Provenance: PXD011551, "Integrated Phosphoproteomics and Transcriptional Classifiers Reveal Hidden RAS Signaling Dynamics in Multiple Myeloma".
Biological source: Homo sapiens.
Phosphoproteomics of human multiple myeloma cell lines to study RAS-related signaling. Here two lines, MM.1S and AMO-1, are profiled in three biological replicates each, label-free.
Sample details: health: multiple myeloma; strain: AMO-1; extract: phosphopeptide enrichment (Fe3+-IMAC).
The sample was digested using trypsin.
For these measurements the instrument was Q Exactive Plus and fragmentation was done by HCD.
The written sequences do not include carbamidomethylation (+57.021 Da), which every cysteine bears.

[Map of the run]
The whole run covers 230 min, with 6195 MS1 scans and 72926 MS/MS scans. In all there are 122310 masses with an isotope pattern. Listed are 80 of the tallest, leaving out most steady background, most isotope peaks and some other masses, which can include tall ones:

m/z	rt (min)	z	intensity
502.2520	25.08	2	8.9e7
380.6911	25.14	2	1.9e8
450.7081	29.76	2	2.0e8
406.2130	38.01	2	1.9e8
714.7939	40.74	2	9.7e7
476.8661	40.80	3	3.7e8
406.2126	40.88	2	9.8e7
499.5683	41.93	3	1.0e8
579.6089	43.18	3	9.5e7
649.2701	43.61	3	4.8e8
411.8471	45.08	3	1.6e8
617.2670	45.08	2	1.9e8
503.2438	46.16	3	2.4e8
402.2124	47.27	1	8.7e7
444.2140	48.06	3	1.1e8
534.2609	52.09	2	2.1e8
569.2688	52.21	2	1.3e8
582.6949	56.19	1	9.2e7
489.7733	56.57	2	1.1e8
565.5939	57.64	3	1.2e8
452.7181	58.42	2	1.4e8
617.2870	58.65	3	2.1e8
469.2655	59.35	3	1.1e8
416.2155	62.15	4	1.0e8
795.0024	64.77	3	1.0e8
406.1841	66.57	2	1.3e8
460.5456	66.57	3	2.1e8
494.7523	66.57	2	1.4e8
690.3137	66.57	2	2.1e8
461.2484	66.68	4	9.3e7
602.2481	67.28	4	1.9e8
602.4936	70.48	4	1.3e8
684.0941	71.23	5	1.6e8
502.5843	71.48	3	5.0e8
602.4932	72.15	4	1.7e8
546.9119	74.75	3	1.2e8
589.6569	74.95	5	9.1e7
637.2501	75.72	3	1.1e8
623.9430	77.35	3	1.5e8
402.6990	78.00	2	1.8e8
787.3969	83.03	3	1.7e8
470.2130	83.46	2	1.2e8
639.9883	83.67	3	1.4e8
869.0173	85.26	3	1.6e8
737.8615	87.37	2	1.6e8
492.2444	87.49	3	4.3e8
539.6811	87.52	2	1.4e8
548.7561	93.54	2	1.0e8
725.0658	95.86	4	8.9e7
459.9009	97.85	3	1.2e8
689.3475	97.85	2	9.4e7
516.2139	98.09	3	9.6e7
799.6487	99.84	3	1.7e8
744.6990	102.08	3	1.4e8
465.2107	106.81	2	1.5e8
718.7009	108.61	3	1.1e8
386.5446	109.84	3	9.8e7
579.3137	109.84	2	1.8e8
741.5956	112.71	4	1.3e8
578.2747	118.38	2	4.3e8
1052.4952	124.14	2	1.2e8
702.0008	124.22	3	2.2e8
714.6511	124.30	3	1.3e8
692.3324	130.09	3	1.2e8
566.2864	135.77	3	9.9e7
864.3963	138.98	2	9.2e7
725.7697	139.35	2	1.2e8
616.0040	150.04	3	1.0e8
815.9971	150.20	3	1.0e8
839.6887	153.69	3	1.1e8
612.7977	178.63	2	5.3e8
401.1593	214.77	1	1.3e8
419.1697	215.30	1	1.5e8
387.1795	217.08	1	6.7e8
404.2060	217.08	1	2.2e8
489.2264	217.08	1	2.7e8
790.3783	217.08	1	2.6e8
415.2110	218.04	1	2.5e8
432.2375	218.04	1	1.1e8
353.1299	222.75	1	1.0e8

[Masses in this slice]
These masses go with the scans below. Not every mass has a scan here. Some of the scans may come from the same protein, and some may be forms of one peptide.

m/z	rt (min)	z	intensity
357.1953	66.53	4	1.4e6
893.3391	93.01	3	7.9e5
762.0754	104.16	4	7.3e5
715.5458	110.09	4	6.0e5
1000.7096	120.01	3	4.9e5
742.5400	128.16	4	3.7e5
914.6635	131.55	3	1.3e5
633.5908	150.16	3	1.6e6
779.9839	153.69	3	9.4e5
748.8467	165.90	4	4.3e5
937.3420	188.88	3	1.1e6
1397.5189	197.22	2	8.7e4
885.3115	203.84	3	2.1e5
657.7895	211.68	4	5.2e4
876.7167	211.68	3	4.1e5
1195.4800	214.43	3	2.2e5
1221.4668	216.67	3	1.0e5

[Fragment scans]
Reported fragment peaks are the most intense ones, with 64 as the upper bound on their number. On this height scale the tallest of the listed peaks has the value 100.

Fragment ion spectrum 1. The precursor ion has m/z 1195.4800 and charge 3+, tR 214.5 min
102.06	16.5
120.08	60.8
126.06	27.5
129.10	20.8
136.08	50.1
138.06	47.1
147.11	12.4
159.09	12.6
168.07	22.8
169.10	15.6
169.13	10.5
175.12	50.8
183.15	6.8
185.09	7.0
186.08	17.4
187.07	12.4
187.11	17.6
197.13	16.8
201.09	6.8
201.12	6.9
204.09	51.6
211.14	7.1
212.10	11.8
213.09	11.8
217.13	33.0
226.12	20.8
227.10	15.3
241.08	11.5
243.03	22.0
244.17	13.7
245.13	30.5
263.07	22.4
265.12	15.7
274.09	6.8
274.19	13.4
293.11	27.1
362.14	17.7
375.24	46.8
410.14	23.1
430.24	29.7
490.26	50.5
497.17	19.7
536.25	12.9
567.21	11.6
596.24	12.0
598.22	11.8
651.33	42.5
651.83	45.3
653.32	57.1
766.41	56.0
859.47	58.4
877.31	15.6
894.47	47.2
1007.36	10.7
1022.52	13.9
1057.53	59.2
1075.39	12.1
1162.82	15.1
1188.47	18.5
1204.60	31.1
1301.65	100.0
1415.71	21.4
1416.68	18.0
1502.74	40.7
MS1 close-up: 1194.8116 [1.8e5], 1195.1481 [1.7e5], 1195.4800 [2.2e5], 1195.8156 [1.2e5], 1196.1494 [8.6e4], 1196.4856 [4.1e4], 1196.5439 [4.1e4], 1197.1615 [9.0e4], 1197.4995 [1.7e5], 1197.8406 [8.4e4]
Peak annotations: imm. E = 102.06 | imm. F = 120.08 | imm. Y = 136.08 | internal-VS-H2O = 169.10 | y1 = 175.12 | internal-EG = 187.07 | internal-VS = 187.11 | internal-EA = 201.09 | internal-TV = 201.12 | internal-NP = 212.10 | internal-PF-CO = 217.13 | internal-PF = 245.13 | internal-M(ox)D = 263.07 | a2 = 265.12 | y2 = 274.19 | b2 = 293.11 | internal-M(ox)DV = 362.14 | y3 = 375.24 | internal-FM(ox)D = 410.14 | y4 = 490.26 | internal-SFM(ox)D = 497.17 | internal-PFYQ = 536.25 | y10++ = 651.33 | y10++ 13C = 651.83 | y5 = 653.32 | y6 = 766.41 | b8-H3PO4 = 877.31 | y7 = 894.47 | y8 = 1057.53 | y9 = 1204.60 | y10 = 1301.65 | y11 = 1415.71 | y12 = 1502.74
Proposed sequence: YEEGES(ph)EAES(ph)ITSFM(ox)DVSNPFYQLYDTVR picked at isotope +2
Estimated probability: 40%
Alternatives: YEEGES(ph)EAESITS(ph)FM(ox)DVSNPFYQLYDTVR picked at isotope +2 - 25%; YEEGES(ph)EAESIT(ph)SFM(ox)DVSNPFYQLYDTVR picked at isotope +2 - 15%; YEEGESEAES(ph)ITS(ph)FM(ox)DVSNPFYQLYDTVR picked at isotope +2 - 10%

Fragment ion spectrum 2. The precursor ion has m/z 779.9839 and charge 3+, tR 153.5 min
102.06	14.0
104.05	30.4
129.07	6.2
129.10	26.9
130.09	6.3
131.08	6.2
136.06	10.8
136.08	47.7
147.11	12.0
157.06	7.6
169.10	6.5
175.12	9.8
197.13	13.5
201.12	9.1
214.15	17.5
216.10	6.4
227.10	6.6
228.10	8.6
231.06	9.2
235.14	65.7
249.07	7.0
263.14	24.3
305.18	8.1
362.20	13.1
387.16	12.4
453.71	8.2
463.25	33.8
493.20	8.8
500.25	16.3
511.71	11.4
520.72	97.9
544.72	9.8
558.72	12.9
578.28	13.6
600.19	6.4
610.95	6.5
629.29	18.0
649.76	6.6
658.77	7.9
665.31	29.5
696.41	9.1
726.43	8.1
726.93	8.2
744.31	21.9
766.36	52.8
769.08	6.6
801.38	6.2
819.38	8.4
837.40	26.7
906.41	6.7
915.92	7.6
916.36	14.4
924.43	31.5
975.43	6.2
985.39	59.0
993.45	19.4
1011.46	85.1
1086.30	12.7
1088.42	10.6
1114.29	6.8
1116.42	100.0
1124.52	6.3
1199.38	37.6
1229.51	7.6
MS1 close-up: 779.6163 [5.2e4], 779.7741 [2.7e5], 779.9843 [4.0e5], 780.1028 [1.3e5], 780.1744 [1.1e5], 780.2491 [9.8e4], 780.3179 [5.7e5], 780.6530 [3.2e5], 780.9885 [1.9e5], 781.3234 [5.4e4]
Peak annotations: imm. E = 102.06 | imm. M = 104.05 | y1-H2O = 129.10 | y1-NH3 = 130.09 | y1 = 147.11 | y2-NH3 = 201.12 | internal-GSA = 216.10 | internal-DD = 231.06 | y3 = 305.18 | y4 = 362.20 | b3 = 387.16 | y10-H2O++ = 453.71 | y5 = 463.25 | b9-H3PO4++ = 493.20 | b4 = 500.25 | b10-H3PO4++ = 558.72 | y6 = 578.28 | b5 = 629.29 | b12-H3PO4++ = 658.77 | y7 = 665.31 | b6 = 744.31 | y8 = 766.36 | y9-H2O = 819.38 | y9 = 837.40 | y10-H2O = 906.41 | b8 = 916.36 | y10 = 924.43 | b9-H3PO4 = 985.39 | y11-H2O = 993.45 | y11 = 1011.46 | b10-H3PO4 = 1116.42 | b11-H3PO4 = 1229.51
Proposed sequence: RDDIEDGDS(ph)MISSATSDTGSAK
Estimated probability: 99%

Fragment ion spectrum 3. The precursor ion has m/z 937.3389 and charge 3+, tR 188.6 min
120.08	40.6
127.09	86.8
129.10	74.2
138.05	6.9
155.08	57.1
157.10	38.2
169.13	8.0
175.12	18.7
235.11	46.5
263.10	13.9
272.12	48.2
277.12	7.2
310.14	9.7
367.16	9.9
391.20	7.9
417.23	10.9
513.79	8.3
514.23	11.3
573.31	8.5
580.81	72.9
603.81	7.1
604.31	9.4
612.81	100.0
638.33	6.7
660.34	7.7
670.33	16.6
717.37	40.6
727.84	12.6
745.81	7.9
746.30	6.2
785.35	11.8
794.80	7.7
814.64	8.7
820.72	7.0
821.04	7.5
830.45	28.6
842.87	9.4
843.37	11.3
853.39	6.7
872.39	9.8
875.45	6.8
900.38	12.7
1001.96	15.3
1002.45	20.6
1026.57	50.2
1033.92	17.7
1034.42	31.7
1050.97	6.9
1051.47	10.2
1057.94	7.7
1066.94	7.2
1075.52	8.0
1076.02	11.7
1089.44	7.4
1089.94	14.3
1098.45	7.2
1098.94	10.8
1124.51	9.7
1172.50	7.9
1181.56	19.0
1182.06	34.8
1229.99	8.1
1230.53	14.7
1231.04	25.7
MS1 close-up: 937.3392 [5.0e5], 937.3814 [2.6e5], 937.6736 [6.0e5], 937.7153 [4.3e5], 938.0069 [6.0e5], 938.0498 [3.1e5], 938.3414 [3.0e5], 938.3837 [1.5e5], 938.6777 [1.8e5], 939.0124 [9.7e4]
Peak annotations: imm. F = 120.08 | a2 = 129.10 | b2 = 157.10 | y1 = 175.12 | b3 = 272.12 | y7++ = 417.23 | y10-CH4SO++ = 580.81 | y10-H2O++ = 603.81 | y10++ = 612.81 | y11-CH4SO++ = 638.33 | y11++ = 670.33 | y12++ = 727.84 | y13++ = 785.35 | y14++ = 842.87 | y14++ 13C = 843.37 | y15++ = 900.38
Proposed sequence: GVDFES(ph)S(ph)EDDDDDPFM(ox)NTSSLRR
Estimated probability: 90%

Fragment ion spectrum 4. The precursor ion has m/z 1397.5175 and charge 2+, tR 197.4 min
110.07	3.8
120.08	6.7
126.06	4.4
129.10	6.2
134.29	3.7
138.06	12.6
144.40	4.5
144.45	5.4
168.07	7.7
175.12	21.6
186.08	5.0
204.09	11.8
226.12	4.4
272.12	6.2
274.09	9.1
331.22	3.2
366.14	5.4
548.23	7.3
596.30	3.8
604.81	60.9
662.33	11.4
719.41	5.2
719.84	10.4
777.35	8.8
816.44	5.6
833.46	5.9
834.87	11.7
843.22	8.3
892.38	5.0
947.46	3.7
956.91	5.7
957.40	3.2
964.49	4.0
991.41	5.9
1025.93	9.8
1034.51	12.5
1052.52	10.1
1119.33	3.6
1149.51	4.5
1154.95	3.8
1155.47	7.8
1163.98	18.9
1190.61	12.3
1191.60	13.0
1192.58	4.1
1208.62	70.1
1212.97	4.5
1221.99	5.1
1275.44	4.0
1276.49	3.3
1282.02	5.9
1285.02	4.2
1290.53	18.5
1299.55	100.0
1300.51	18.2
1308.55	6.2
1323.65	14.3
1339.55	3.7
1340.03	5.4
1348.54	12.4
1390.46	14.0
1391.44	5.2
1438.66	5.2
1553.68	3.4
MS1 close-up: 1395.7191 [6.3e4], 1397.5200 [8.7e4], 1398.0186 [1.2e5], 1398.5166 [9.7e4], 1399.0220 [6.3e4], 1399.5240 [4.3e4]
Relative to scan 3, this peptide measures about 15.97 Da lighter. Shared peaks include that scan's b3 and y1. Moved by the same mass, divided by the ion's charge: scan 3's y11++ to 662.33, y12++ to 719.84, y13++ to 777.35, y14++ to 834.87, y15++ to 892.38.
Peak annotations: imm. F = 120.08 | a2 = 129.10 | y1 = 175.12 | b3 = 272.12 | y2 = 331.22 | b5 = 548.23 | y11++ = 662.33 | y6 = 719.41 | y12++ = 719.84 | y13++ = 777.35 | y7-NH3 = 816.44 | y7 = 833.46 | y14++ = 834.87 | y15++ = 892.38 | y8-NH3 = 947.46 | y16++ = 956.91 | y8 = 964.49 | y17-H3PO4++ = 991.41 | y10-H2O = 1190.61 | y10-NH3 = 1191.60 | y10 = 1208.62 | y20-H3PO4++ = 1212.97 | y11 = 1323.65 | p-H3PO4++ = 1348.54 | y12 = 1438.66 | y13 = 1553.68
Proposed sequence: GVDFES(ph)S(ph)EDDDDDPFMNTSSLRR
Estimated probability: 99%

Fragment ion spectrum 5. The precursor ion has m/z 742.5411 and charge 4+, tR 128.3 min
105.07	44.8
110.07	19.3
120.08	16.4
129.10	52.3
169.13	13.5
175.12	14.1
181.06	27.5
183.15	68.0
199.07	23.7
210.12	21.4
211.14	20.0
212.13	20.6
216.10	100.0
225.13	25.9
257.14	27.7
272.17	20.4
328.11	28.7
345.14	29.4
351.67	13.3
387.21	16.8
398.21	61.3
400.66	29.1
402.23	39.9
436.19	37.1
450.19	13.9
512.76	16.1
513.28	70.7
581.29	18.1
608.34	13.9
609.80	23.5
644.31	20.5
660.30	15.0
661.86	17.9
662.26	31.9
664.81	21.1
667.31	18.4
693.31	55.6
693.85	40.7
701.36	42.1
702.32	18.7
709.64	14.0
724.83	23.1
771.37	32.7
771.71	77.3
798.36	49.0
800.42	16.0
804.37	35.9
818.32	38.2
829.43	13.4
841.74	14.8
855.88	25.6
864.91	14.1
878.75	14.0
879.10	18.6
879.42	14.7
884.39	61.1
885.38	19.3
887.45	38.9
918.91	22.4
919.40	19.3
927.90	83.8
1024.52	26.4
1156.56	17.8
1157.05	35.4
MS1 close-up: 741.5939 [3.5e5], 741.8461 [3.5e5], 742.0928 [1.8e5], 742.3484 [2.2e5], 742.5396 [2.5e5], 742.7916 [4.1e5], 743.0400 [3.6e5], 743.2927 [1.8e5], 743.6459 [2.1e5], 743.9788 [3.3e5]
Peak annotations: imm. H = 110.07 | imm. F = 120.08 | y1 = 175.12 | y5++ = 257.14 | b4-H3PO4 = 398.21 | y10++ = 512.76 | y5 = 513.28 | y11++ = 581.29 | y12++ = 609.80 | b6-H3PO4 = 662.26 | y13++ = 667.31 | y7 = 701.36 | y14++ = 724.83 | y15++ = 798.36 | y8 = 800.42 | y16++ = 855.88 | y17++ = 884.39 | y9 = 887.45 | y18-NH3++ = 919.40 | y18++ = 927.90 | y10 = 1024.52
Proposed sequence: RATS(ph)PS(ph)S(ph)SVSGDFDDGHHSVSTPGPSR
Estimated probability: 45%
Alternatives: RATS(ph)PS(ph)SS(ph)VSGDFDDGHHSVSTPGPSR - 25%; RATS(ph)PSS(ph)S(ph)VSGDFDDGHHSVSTPGPSR - 10%; RAT(ph)SPS(ph)S(ph)SVSGDFDDGHHSVSTPGPSR - 5%

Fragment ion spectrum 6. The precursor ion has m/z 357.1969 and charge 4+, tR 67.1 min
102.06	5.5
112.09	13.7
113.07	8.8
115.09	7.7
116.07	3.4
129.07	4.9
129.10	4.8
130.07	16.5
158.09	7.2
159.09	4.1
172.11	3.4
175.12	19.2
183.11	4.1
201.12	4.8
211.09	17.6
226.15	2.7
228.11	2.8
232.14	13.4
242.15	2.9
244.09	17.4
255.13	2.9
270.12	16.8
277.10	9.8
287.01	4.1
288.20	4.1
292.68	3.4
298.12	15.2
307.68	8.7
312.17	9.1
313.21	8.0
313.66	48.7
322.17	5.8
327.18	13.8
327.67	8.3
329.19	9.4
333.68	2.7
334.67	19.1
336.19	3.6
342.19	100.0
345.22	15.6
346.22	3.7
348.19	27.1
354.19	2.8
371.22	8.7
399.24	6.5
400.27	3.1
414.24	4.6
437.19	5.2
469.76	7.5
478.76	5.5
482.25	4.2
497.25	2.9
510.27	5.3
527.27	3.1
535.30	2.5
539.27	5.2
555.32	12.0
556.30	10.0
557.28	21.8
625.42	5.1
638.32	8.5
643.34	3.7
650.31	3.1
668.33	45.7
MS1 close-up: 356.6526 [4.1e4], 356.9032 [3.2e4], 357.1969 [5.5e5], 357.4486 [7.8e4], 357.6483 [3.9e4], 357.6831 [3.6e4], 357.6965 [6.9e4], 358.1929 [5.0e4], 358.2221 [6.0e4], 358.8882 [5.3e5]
Peak annotations: imm. E = 102.06 | imm. R-NH3 = 112.09 | b2 = 129.07 | y1-H2O = 129.10 | y2-H2O = 226.15 | b3 = 244.09 | y5++ = 313.21 | y3 = 400.27 | y7++ = 414.24 | y8-H2O++ = 469.76 | y8++ = 478.76 | y9++ = 535.30 | y5 = 625.42
Proposed sequence: AGDLLEDSPKRPK
Estimated probability: 90%

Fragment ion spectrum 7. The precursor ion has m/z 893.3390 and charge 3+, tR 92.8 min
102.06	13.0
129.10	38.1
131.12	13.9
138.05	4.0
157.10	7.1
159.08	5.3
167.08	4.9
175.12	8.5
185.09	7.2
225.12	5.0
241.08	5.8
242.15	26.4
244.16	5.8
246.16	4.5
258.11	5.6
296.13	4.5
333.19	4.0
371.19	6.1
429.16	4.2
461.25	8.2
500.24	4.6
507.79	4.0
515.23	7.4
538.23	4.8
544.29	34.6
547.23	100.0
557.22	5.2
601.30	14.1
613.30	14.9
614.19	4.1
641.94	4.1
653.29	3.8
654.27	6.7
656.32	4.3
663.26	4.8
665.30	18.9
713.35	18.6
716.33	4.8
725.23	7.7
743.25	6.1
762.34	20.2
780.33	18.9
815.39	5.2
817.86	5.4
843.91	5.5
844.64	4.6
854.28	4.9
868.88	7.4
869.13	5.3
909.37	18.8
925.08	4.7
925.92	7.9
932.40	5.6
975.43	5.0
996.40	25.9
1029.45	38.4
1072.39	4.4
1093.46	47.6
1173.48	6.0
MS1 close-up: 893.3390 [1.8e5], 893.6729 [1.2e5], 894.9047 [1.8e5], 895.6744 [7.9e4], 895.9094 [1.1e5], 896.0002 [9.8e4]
Peak annotations: imm. E = 102.06 | internal-SP-CO = 157.10 | internal-TG = 159.08 | internal-SP-H2O = 167.08 | y1 = 175.12 | internal-SP = 185.09 | b2-NH3 = 225.12 | b2 = 242.15 | y2 = 246.16 | internal-QE = 258.11 | y5-NH3++ = 296.13 | y3 = 333.19 | b3 = 371.19 | internal-PSED = 429.16 | y4 = 461.25 | b4 = 500.24 | y10-CH4SO++ = 515.23 | y10-H2O++ = 538.23 | y5-CH4SO = 544.29 | y10++ = 547.23 | y6-CH4SO = 601.30 | b7-H2O = 653.29 | b7-NH3 = 654.27 | y6 = 665.30 | y7-CH4SO = 716.33 | y7 = 780.33 | y8 = 909.37 | y9-CH4SO = 932.40 | y9 = 996.40 | y10-CH4SO = 1029.45 | y10 = 1093.46
Proposed sequence: LQEEGGGS(ph)DEEETGSPSEDGM(ox)QSAR
Estimated probability: 40%
Alternatives: LQEEGGGSDEEETGS(ph)PSEDGM(ox)QSAR - 35%; LQEEGGGSDEEET(ph)GSPSEDGM(ox)QSAR - 25%

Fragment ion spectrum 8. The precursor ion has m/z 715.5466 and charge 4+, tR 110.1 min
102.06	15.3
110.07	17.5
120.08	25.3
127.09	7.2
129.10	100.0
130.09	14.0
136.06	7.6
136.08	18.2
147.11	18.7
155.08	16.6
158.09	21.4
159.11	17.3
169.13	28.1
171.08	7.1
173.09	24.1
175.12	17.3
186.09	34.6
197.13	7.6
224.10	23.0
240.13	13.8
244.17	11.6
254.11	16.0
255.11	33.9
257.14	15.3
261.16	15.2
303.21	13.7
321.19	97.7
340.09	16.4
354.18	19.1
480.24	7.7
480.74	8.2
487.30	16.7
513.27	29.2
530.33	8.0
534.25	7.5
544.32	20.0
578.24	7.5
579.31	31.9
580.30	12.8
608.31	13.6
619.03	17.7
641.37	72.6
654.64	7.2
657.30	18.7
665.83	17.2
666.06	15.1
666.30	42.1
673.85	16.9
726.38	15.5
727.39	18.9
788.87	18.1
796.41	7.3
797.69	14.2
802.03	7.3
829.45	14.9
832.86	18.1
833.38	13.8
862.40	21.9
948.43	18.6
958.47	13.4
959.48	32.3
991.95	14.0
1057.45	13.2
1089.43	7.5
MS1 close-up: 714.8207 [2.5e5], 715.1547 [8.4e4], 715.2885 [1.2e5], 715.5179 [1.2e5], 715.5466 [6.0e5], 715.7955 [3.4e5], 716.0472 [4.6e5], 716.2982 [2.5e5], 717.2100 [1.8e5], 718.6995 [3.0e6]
Peak annotations: imm. H = 110.07 | imm. F = 120.08 | y1-H2O = 129.10 | y1-NH3 = 130.09 | y1 = 147.11 | b2-H2O = 155.08 | b2 = 173.09 | y2 = 303.21 | y6++ = 321.19 | b3 = 340.09 | y4 = 487.30 | y5 = 544.32 | y6 = 641.37 | y13++ = 673.85 | y15++ = 788.87 | y8 = 829.45 | y16++ = 862.40 | y18++ = 948.43 | y19++ = 991.95
Proposed sequence: ATS(ph)PSS(ph)SVSGDFDDGHHSVSTPGPSRK
Estimated probability: 30%
Alternatives: ATS(ph)PS(ph)SSVSGDFDDGHHSVSTPGPSRK - 25%; ATS(ph)PSSS(ph)VSGDFDDGHHSVSTPGPSRK - 20%; ATSPS(ph)S(ph)SVSGDFDDGHHSVSTPGPSRK - 5%

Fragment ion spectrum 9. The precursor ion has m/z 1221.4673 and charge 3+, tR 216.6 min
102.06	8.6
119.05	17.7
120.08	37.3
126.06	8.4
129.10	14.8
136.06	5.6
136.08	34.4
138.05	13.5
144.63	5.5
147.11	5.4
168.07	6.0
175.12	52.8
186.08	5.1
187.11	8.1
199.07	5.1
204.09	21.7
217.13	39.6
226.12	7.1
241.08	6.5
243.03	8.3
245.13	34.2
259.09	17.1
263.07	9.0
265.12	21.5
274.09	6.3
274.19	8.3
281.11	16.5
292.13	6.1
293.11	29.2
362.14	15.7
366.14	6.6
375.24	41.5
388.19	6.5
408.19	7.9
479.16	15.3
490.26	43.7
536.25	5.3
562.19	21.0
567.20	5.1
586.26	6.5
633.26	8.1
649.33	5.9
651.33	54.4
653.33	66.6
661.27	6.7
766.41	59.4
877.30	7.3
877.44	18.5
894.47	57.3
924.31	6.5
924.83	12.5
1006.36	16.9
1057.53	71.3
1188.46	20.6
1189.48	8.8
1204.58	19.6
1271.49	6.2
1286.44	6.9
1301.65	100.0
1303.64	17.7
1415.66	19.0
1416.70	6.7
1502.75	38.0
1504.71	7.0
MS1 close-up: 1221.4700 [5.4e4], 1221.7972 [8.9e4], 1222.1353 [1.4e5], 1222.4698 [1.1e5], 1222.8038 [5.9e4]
Peak annotations: imm. E = 102.06 | imm. F = 120.08 | imm. Y = 136.08 | y1 = 175.12 | internal-VS = 187.11 | internal-PF-CO = 217.13 | internal-EE-H2O = 241.08 | internal-PF = 245.13 | internal-EE = 259.09 | internal-M(ox)D = 263.07 | a2 = 265.12 | y2 = 274.19 | internal-YQ = 292.13 | b2 = 293.11 | internal-M(ox)DV = 362.14 | y3 = 375.24 | y4 = 490.26 | internal-PFYQ = 536.25 | internal-PFYQL = 649.33 | y10++ = 651.33 | y5 = 653.33 | y6 = 766.41 | y7-NH3 = 877.44 | y7 = 894.47 | b9-H3PO4 = 1006.36 | y8 = 1057.53 | y9 = 1204.58 | b11-H3PO4 = 1286.44 | y10 = 1301.65 | y12 = 1502.75
Proposed sequence: YEEGES(ph)EAES(ph)ITS(ph)FM(ox)DVSNPFYQLYDTVR
Estimated probability: 55%
Alternatives: YEEGES(ph)EAES(ph)IT(ph)SFM(ox)DVSNPFYQLYDTVR - 20%; YEEGES(ph)EAESIT(ph)S(ph)FM(ox)DVSNPFYQLYDTVR - 15%

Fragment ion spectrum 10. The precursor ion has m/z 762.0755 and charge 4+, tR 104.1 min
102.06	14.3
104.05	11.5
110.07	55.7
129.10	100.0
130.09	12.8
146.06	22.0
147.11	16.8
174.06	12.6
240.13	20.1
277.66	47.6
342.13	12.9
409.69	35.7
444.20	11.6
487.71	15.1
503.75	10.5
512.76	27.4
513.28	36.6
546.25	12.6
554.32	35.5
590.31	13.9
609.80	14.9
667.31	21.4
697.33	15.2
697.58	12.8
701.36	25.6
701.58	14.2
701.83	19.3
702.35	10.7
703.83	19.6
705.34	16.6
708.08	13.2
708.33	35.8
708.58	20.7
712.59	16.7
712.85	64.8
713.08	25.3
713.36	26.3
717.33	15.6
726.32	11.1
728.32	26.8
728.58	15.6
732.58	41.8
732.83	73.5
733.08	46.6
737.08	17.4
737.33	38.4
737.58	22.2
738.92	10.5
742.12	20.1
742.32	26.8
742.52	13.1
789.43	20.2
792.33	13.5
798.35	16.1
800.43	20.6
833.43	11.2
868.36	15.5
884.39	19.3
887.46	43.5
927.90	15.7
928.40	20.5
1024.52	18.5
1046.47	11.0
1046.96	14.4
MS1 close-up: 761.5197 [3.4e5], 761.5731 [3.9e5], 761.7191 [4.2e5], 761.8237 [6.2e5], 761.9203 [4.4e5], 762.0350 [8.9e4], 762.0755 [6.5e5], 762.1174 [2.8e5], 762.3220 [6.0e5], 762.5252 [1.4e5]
Peak annotations: imm. H = 110.07 | b5-H3PO4++ = 277.66 | b7-H3PO4++ = 409.69 | y10-H2O++ = 503.75 | y10++ = 512.76 | y5 = 513.28 | b10-H3PO4++ = 546.25 | b5-H3PO4 = 554.32 | y12++ = 609.80 | y13++ = 667.31 | y7 = 701.36 | p-H3PO4++++ = 737.08 | p-H3PO4++++ 13C = 737.33 | p-H3PO4++++ 13C2 = 737.58 | y15++ = 798.35 | y8 = 800.43 | y17++ = 884.39 | y9 = 887.46 | y18++ = 927.90 | y18++ 13C = 928.40 | y10 = 1024.52
Proposed sequence: RRATS(ph)PS(ph)SSVSGDFDDGHHSVSTPGPSR picked at isotope +2
Estimated probability: 40%
Alternatives: RRATS(ph)PSS(ph)SVSGDFDDGHHSVSTPGPSR picked at isotope +2 - 20%; RRATS(ph)PSSS(ph)VSGDFDDGHHSVSTPGPSR picked at isotope +2 - 15%; RRAT(ph)SPS(ph)SSVSGDFDDGHHSVSTPGPSR picked at isotope +2 - 5%

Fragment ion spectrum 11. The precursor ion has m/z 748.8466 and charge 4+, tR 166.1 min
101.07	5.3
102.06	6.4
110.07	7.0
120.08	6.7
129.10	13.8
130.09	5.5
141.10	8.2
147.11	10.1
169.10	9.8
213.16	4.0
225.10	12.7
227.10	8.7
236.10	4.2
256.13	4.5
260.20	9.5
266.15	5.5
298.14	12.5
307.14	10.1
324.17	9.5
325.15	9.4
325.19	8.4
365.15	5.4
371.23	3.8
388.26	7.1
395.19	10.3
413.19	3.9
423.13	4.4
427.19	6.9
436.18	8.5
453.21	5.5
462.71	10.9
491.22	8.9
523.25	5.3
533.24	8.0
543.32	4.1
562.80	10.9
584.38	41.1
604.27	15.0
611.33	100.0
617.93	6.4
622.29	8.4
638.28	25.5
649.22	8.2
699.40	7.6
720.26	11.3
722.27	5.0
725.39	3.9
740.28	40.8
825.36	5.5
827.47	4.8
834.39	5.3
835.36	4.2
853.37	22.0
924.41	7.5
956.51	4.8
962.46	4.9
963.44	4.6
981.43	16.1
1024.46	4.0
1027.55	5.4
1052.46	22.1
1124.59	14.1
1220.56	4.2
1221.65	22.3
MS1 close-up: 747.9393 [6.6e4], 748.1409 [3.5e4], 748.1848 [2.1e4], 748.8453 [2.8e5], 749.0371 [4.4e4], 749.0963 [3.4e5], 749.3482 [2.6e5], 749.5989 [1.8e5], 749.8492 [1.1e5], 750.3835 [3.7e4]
Peak annotations: imm. Q = 101.07 | imm. E = 102.06 | imm. H = 110.07 | y1-H2O = 129.10 | y1-NH3 = 130.09 | internal-AP-CO = 141.10 | y1 = 147.11 | internal-AP = 169.10 | b2 = 225.10 | internal-PE = 227.10 | internal-PAS = 256.13 | y2 = 260.20 | internal-APP = 266.15 | internal-PEA = 298.14 | b3 = 324.17 | internal-PVQ = 325.19 | y3-NH3 = 371.23 | y3 = 388.26 | internal-PEAP = 395.19 | internal-PASS(ph) = 423.13 | b8++ = 427.19 | b4 = 453.21 | b9++ = 462.71 | b10++ = 491.22 | internal-PPAEQ = 523.25 | y10++ = 562.80 | y5 = 584.38 | y11++ = 611.33 | internal-PPAEQD = 638.28 | internal-PASS(ph)PE = 649.22 | y6 = 699.40 | b7-H2O = 722.27 | b7 = 740.28 | y7 = 827.47 | y15-H2O++ = 834.39 | b8-H2O = 835.36 | b8 = 853.37 | b9 = 924.41 | y8 = 956.51 | b10 = 981.43 | y9 = 1027.55 | b11 = 1052.46 | y10 = 1124.59 | b13 = 1220.56 | y11 = 1221.65
Proposed sequence: SHVEDGDIAGAPASS(ph)PEAPPAEQDPVQLK
Estimated probability: 80%
Alternatives: SHVEDGDIAGAPAS(ph)SPEAPPAEQDPVQLK - 20%

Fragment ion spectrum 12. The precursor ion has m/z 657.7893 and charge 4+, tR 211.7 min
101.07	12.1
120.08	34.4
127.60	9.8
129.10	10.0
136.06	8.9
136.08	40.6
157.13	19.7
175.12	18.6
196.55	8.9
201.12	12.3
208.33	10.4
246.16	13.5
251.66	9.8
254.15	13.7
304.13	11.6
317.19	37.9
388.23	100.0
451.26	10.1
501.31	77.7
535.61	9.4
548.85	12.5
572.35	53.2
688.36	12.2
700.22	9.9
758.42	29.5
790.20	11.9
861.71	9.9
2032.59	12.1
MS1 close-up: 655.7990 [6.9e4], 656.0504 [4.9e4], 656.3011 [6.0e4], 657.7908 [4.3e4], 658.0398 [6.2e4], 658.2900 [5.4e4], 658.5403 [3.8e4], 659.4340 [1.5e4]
Peak annotations: imm. Q = 101.07 | imm. Y = 136.08 | y1 = 175.12 | b2 = 201.12 | y2 = 246.16 | b3-H2O = 254.15 | internal-TMA = 304.13 | y3 = 317.19 | y4 = 388.23 | y5 = 501.31 | y6 = 572.35 | b7 = 688.36 | y8 = 758.42
Proposed sequence: LSAITMALQYGS(ph)ES(ph)EEDAALAAAR
Estimated probability: 50%
Alternatives: LSAITMALQY(ph)GSES(ph)EEDAALAAAR - 15%; LSAITMALQY(ph)GS(ph)ESEEDAALAAAR - 15%

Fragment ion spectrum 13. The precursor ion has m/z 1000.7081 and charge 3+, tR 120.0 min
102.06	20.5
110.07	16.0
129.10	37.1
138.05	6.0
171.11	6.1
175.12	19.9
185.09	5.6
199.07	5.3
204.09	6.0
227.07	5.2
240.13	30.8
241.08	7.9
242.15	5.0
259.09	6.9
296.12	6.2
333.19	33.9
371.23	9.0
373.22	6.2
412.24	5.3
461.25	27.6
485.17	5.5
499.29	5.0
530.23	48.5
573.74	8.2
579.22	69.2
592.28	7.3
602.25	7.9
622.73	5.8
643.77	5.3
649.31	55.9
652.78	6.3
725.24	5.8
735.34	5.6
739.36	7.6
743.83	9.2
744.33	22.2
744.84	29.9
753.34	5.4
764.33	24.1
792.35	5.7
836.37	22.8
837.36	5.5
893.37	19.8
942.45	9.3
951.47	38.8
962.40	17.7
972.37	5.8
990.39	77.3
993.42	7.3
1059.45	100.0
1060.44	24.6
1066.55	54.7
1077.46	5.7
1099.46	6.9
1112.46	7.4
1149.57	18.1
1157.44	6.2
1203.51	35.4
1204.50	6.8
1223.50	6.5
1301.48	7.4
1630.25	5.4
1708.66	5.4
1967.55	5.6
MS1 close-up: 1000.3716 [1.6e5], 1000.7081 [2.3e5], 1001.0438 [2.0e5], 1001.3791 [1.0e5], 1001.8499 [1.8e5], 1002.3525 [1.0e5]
Peak annotations: a1 = 102.06 | y1 = 175.12 | internal-SP = 185.09 | b2-H2O = 240.13 | internal-EE-H2O = 241.08 | internal-LQ = 242.15 | internal-EE = 259.09 | y3 = 333.19 | b3 = 371.23 | y4 = 461.25 | b4 = 499.29 | y10-H3PO4++ = 530.23 | y11-H3PO4++ = 573.74 | y10++ = 579.22 | y5 = 592.28 | y12-H3PO4++ = 602.25 | y11++ = 622.73 | y6 = 649.31 | y13-H3PO4++ = 652.78 | b6-H2O = 739.36 | y7 = 764.33 | y8 = 893.37 | y9-H3PO4 = 962.40 | y10-H3PO4 = 1059.45 | y10 = 1157.44 | y12-H3PO4 = 1203.51 | y12 = 1301.48
Proposed sequence: EKLQEEGGGS(ph)DEEETGSPS(ph)EDGMQSAR picked at isotope +1
Estimated probability: 95%

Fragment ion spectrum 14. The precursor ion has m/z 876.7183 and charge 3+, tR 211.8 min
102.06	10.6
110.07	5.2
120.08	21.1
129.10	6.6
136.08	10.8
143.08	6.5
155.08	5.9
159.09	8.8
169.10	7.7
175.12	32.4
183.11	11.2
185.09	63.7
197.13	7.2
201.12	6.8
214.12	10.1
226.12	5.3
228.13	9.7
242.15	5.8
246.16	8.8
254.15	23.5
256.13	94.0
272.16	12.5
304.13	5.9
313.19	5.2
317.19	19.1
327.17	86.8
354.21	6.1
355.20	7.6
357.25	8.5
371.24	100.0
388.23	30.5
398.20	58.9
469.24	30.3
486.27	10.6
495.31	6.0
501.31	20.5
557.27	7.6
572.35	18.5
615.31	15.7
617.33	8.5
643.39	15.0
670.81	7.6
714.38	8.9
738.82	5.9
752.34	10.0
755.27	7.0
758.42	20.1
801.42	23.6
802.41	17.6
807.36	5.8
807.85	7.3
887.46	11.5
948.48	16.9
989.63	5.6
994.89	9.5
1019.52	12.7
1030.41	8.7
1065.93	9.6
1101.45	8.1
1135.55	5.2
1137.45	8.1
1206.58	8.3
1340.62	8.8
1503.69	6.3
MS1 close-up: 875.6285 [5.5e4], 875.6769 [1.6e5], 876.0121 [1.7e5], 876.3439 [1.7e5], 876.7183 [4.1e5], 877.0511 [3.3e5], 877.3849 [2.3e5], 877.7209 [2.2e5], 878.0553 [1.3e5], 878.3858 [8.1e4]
Peak annotations: imm. E = 102.06 | imm. Y = 136.08 | y1 = 175.12 | b2-H2O = 183.11 | b2 = 201.12 | internal-AAA = 214.12 | y2 = 246.16 | b3-H2O = 254.15 | b3 = 272.16 | internal-TMA = 304.13 | internal-ALQ = 313.19 | y3 = 317.19 | y4 = 388.23 | y5 = 501.31 | y6 = 572.35 | b6 = 617.33 | y7 = 643.39 | y8 = 758.42 | y9 = 887.46
Proposed sequence: LSAITMALQYGS(ph)ES(ph)EEDAALAAAR
Estimated probability: 75%
Alternatives: LSAITMALQY(ph)GSES(ph)EEDAALAAAR - 10%; LSAITMALQY(ph)GS(ph)ESEEDAALAAAR - 5%

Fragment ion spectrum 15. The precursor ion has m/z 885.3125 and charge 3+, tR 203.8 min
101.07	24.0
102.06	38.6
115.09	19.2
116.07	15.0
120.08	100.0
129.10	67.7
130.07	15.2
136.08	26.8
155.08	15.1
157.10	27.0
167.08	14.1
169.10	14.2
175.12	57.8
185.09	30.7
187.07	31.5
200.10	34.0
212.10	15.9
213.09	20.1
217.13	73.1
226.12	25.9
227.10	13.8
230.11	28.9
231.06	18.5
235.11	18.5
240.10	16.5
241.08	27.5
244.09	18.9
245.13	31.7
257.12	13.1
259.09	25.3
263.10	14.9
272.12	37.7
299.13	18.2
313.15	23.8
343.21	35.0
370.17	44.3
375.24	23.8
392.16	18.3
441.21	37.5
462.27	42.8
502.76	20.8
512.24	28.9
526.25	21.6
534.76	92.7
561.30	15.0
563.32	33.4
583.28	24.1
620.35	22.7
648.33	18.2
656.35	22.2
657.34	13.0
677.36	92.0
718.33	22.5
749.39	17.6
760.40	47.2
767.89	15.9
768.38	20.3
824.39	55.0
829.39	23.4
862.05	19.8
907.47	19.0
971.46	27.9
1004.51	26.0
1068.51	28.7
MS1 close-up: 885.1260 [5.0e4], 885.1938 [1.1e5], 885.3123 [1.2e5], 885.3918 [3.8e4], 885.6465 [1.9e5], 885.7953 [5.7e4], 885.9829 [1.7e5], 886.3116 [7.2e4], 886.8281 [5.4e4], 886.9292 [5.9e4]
Compared with scan 3, this peptide measures about 156.08 Da lighter. Shared peaks include that scan's b2, b3 and y1. Shifted by that mass, divided by the ion's charge: scan 3's y10++ to 534.76 (y9++ here).
Peak annotations: imm. E = 102.06 | imm. F = 120.08 | a2 = 129.10 | b2 = 157.10 | y1 = 175.12 | b3 = 272.12 | y3 = 375.24 | y4 = 462.27 | y9-CH4SO++ = 502.76 | y9-NH3++ = 526.25 | y9++ = 534.76 | y5 = 563.32 | y6 = 677.36 | y7-CH4SO = 760.40 | y7 = 824.39 | y8-CH4SO = 907.47 | y8 = 971.46 | y9-CH4SO = 1004.51 | y9 = 1068.51
Proposed sequence: GVDFES(ph)S(ph)EDDDDDPFM(ox)NTSSLR
Estimated probability: 90%

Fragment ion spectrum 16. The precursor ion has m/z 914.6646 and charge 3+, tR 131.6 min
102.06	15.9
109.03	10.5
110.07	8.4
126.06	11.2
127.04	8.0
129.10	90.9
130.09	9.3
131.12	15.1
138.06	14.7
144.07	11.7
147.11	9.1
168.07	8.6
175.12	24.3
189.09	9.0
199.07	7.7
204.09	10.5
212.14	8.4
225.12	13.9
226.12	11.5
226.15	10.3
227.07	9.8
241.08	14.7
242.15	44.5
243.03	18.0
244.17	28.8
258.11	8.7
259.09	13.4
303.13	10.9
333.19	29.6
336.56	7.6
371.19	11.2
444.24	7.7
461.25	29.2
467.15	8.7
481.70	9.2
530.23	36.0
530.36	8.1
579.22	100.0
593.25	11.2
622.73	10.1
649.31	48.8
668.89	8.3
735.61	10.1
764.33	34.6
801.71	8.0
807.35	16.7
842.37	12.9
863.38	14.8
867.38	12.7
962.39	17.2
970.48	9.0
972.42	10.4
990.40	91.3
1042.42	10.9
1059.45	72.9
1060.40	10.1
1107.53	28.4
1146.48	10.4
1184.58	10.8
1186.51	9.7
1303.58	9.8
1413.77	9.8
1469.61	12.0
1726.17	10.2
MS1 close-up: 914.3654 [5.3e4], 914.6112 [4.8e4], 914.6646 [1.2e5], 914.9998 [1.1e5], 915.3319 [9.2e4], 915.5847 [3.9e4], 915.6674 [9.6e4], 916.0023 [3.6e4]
Peak annotations: imm. E = 102.06 | y1 = 175.12 | b2-NH3 = 225.12 | internal-EE-H2O = 241.08 | b2 = 242.15 | internal-QE = 258.11 | internal-EE = 259.09 | y3 = 333.19 | b3 = 371.19 | y4 = 461.25 | y9-H3PO4++ = 481.70 | y10-H3PO4++ = 530.23 | y10++ = 579.22 | y11++ = 622.73 | y6 = 649.31 | y7 = 764.33 | y9-H3PO4 = 962.39 | y10-H3PO4 = 1059.45 | y11-H3PO4 = 1146.48
Proposed sequence: LQEEGGGSDEEET(ph)GSPS(ph)EDGMQSAR
Estimated probability: 50%
Alternatives: LQEEGGGS(ph)DEEETGSPS(ph)EDGMQSAR - 35%

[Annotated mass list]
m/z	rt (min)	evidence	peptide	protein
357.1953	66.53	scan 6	AGDLLEDSPKRPK	HDGF
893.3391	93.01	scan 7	LQEEGGGS(ph)DEEETGSPSEDGM(ox)QSAR (site uncertain)	PWP1
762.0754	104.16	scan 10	RRATS(ph)PS(ph)SSVSGDFDDGHHSVSTPGPSR picked at isotope +2 (only a guess)	PBRM1, if the peptide is right
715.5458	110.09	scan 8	ATS(ph)PSS(ph)SVSGDFDDGHHSVSTPGPSRK (only a guess)	PBRM1, if the peptide is right
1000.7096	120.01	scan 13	EKLQEEGGGS(ph)DEEETGSPS(ph)EDGMQSAR picked at isotope +1	PWP1
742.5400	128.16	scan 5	RATS(ph)PS(ph)S(ph)SVSGDFDDGHHSVSTPGPSR (site uncertain)	PBRM1
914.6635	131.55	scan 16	LQEEGGGSDEEET(ph)GSPS(ph)EDGMQSAR (site uncertain)	PWP1
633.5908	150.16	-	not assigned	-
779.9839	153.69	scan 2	RDDIEDGDS(ph)MISSATSDTGSAK	PBRM1
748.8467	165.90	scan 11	SHVEDGDIAGAPASS(ph)PEAPPAEQDPVQLK (site uncertain)	RRBP1
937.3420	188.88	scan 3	GVDFES(ph)S(ph)EDDDDDPFM(ox)NTSSLRR	MRE11
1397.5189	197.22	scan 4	GVDFES(ph)S(ph)EDDDDDPFMNTSSLRR	MRE11
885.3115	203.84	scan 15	GVDFES(ph)S(ph)EDDDDDPFM(ox)NTSSLR	MRE11
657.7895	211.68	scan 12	LSAITMALQYGS(ph)ES(ph)EEDAALAAAR (site uncertain)	PBRM1
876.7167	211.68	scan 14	LSAITMALQYGS(ph)ES(ph)EEDAALAAAR (site uncertain)	PBRM1
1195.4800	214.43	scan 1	YEEGES(ph)EAES(ph)ITSFM(ox)DVSNPFYQLYDTVR picked at isotope +2 (site uncertain)	PBRM1
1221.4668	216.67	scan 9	YEEGES(ph)EAES(ph)ITS(ph)FM(ox)DVSNPFYQLYDTVR (site uncertain)	PBRM1

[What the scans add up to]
- Scans 1, 2, 5, 9, 12 and 14: 4 peptides of Protein polybromo-1 (PBRM1, Q86U86). These scans cover residues 7-33, 342-394 and 490-511 of its 1689 residues. Scans 8 and 10 may belong here too.
- Scans 3, 4 and 15: 2 peptides of Double-strand break repair protein MRE11 (MRE11, P49959). These scans cover residues 683-705 of its 708 residues.
- Scans 7, 13 and 16: 2 peptides of Periodic tryptophan protein 1 homolog (PWP1, Q13610). These scans cover residues 41-67 of its 501 residues.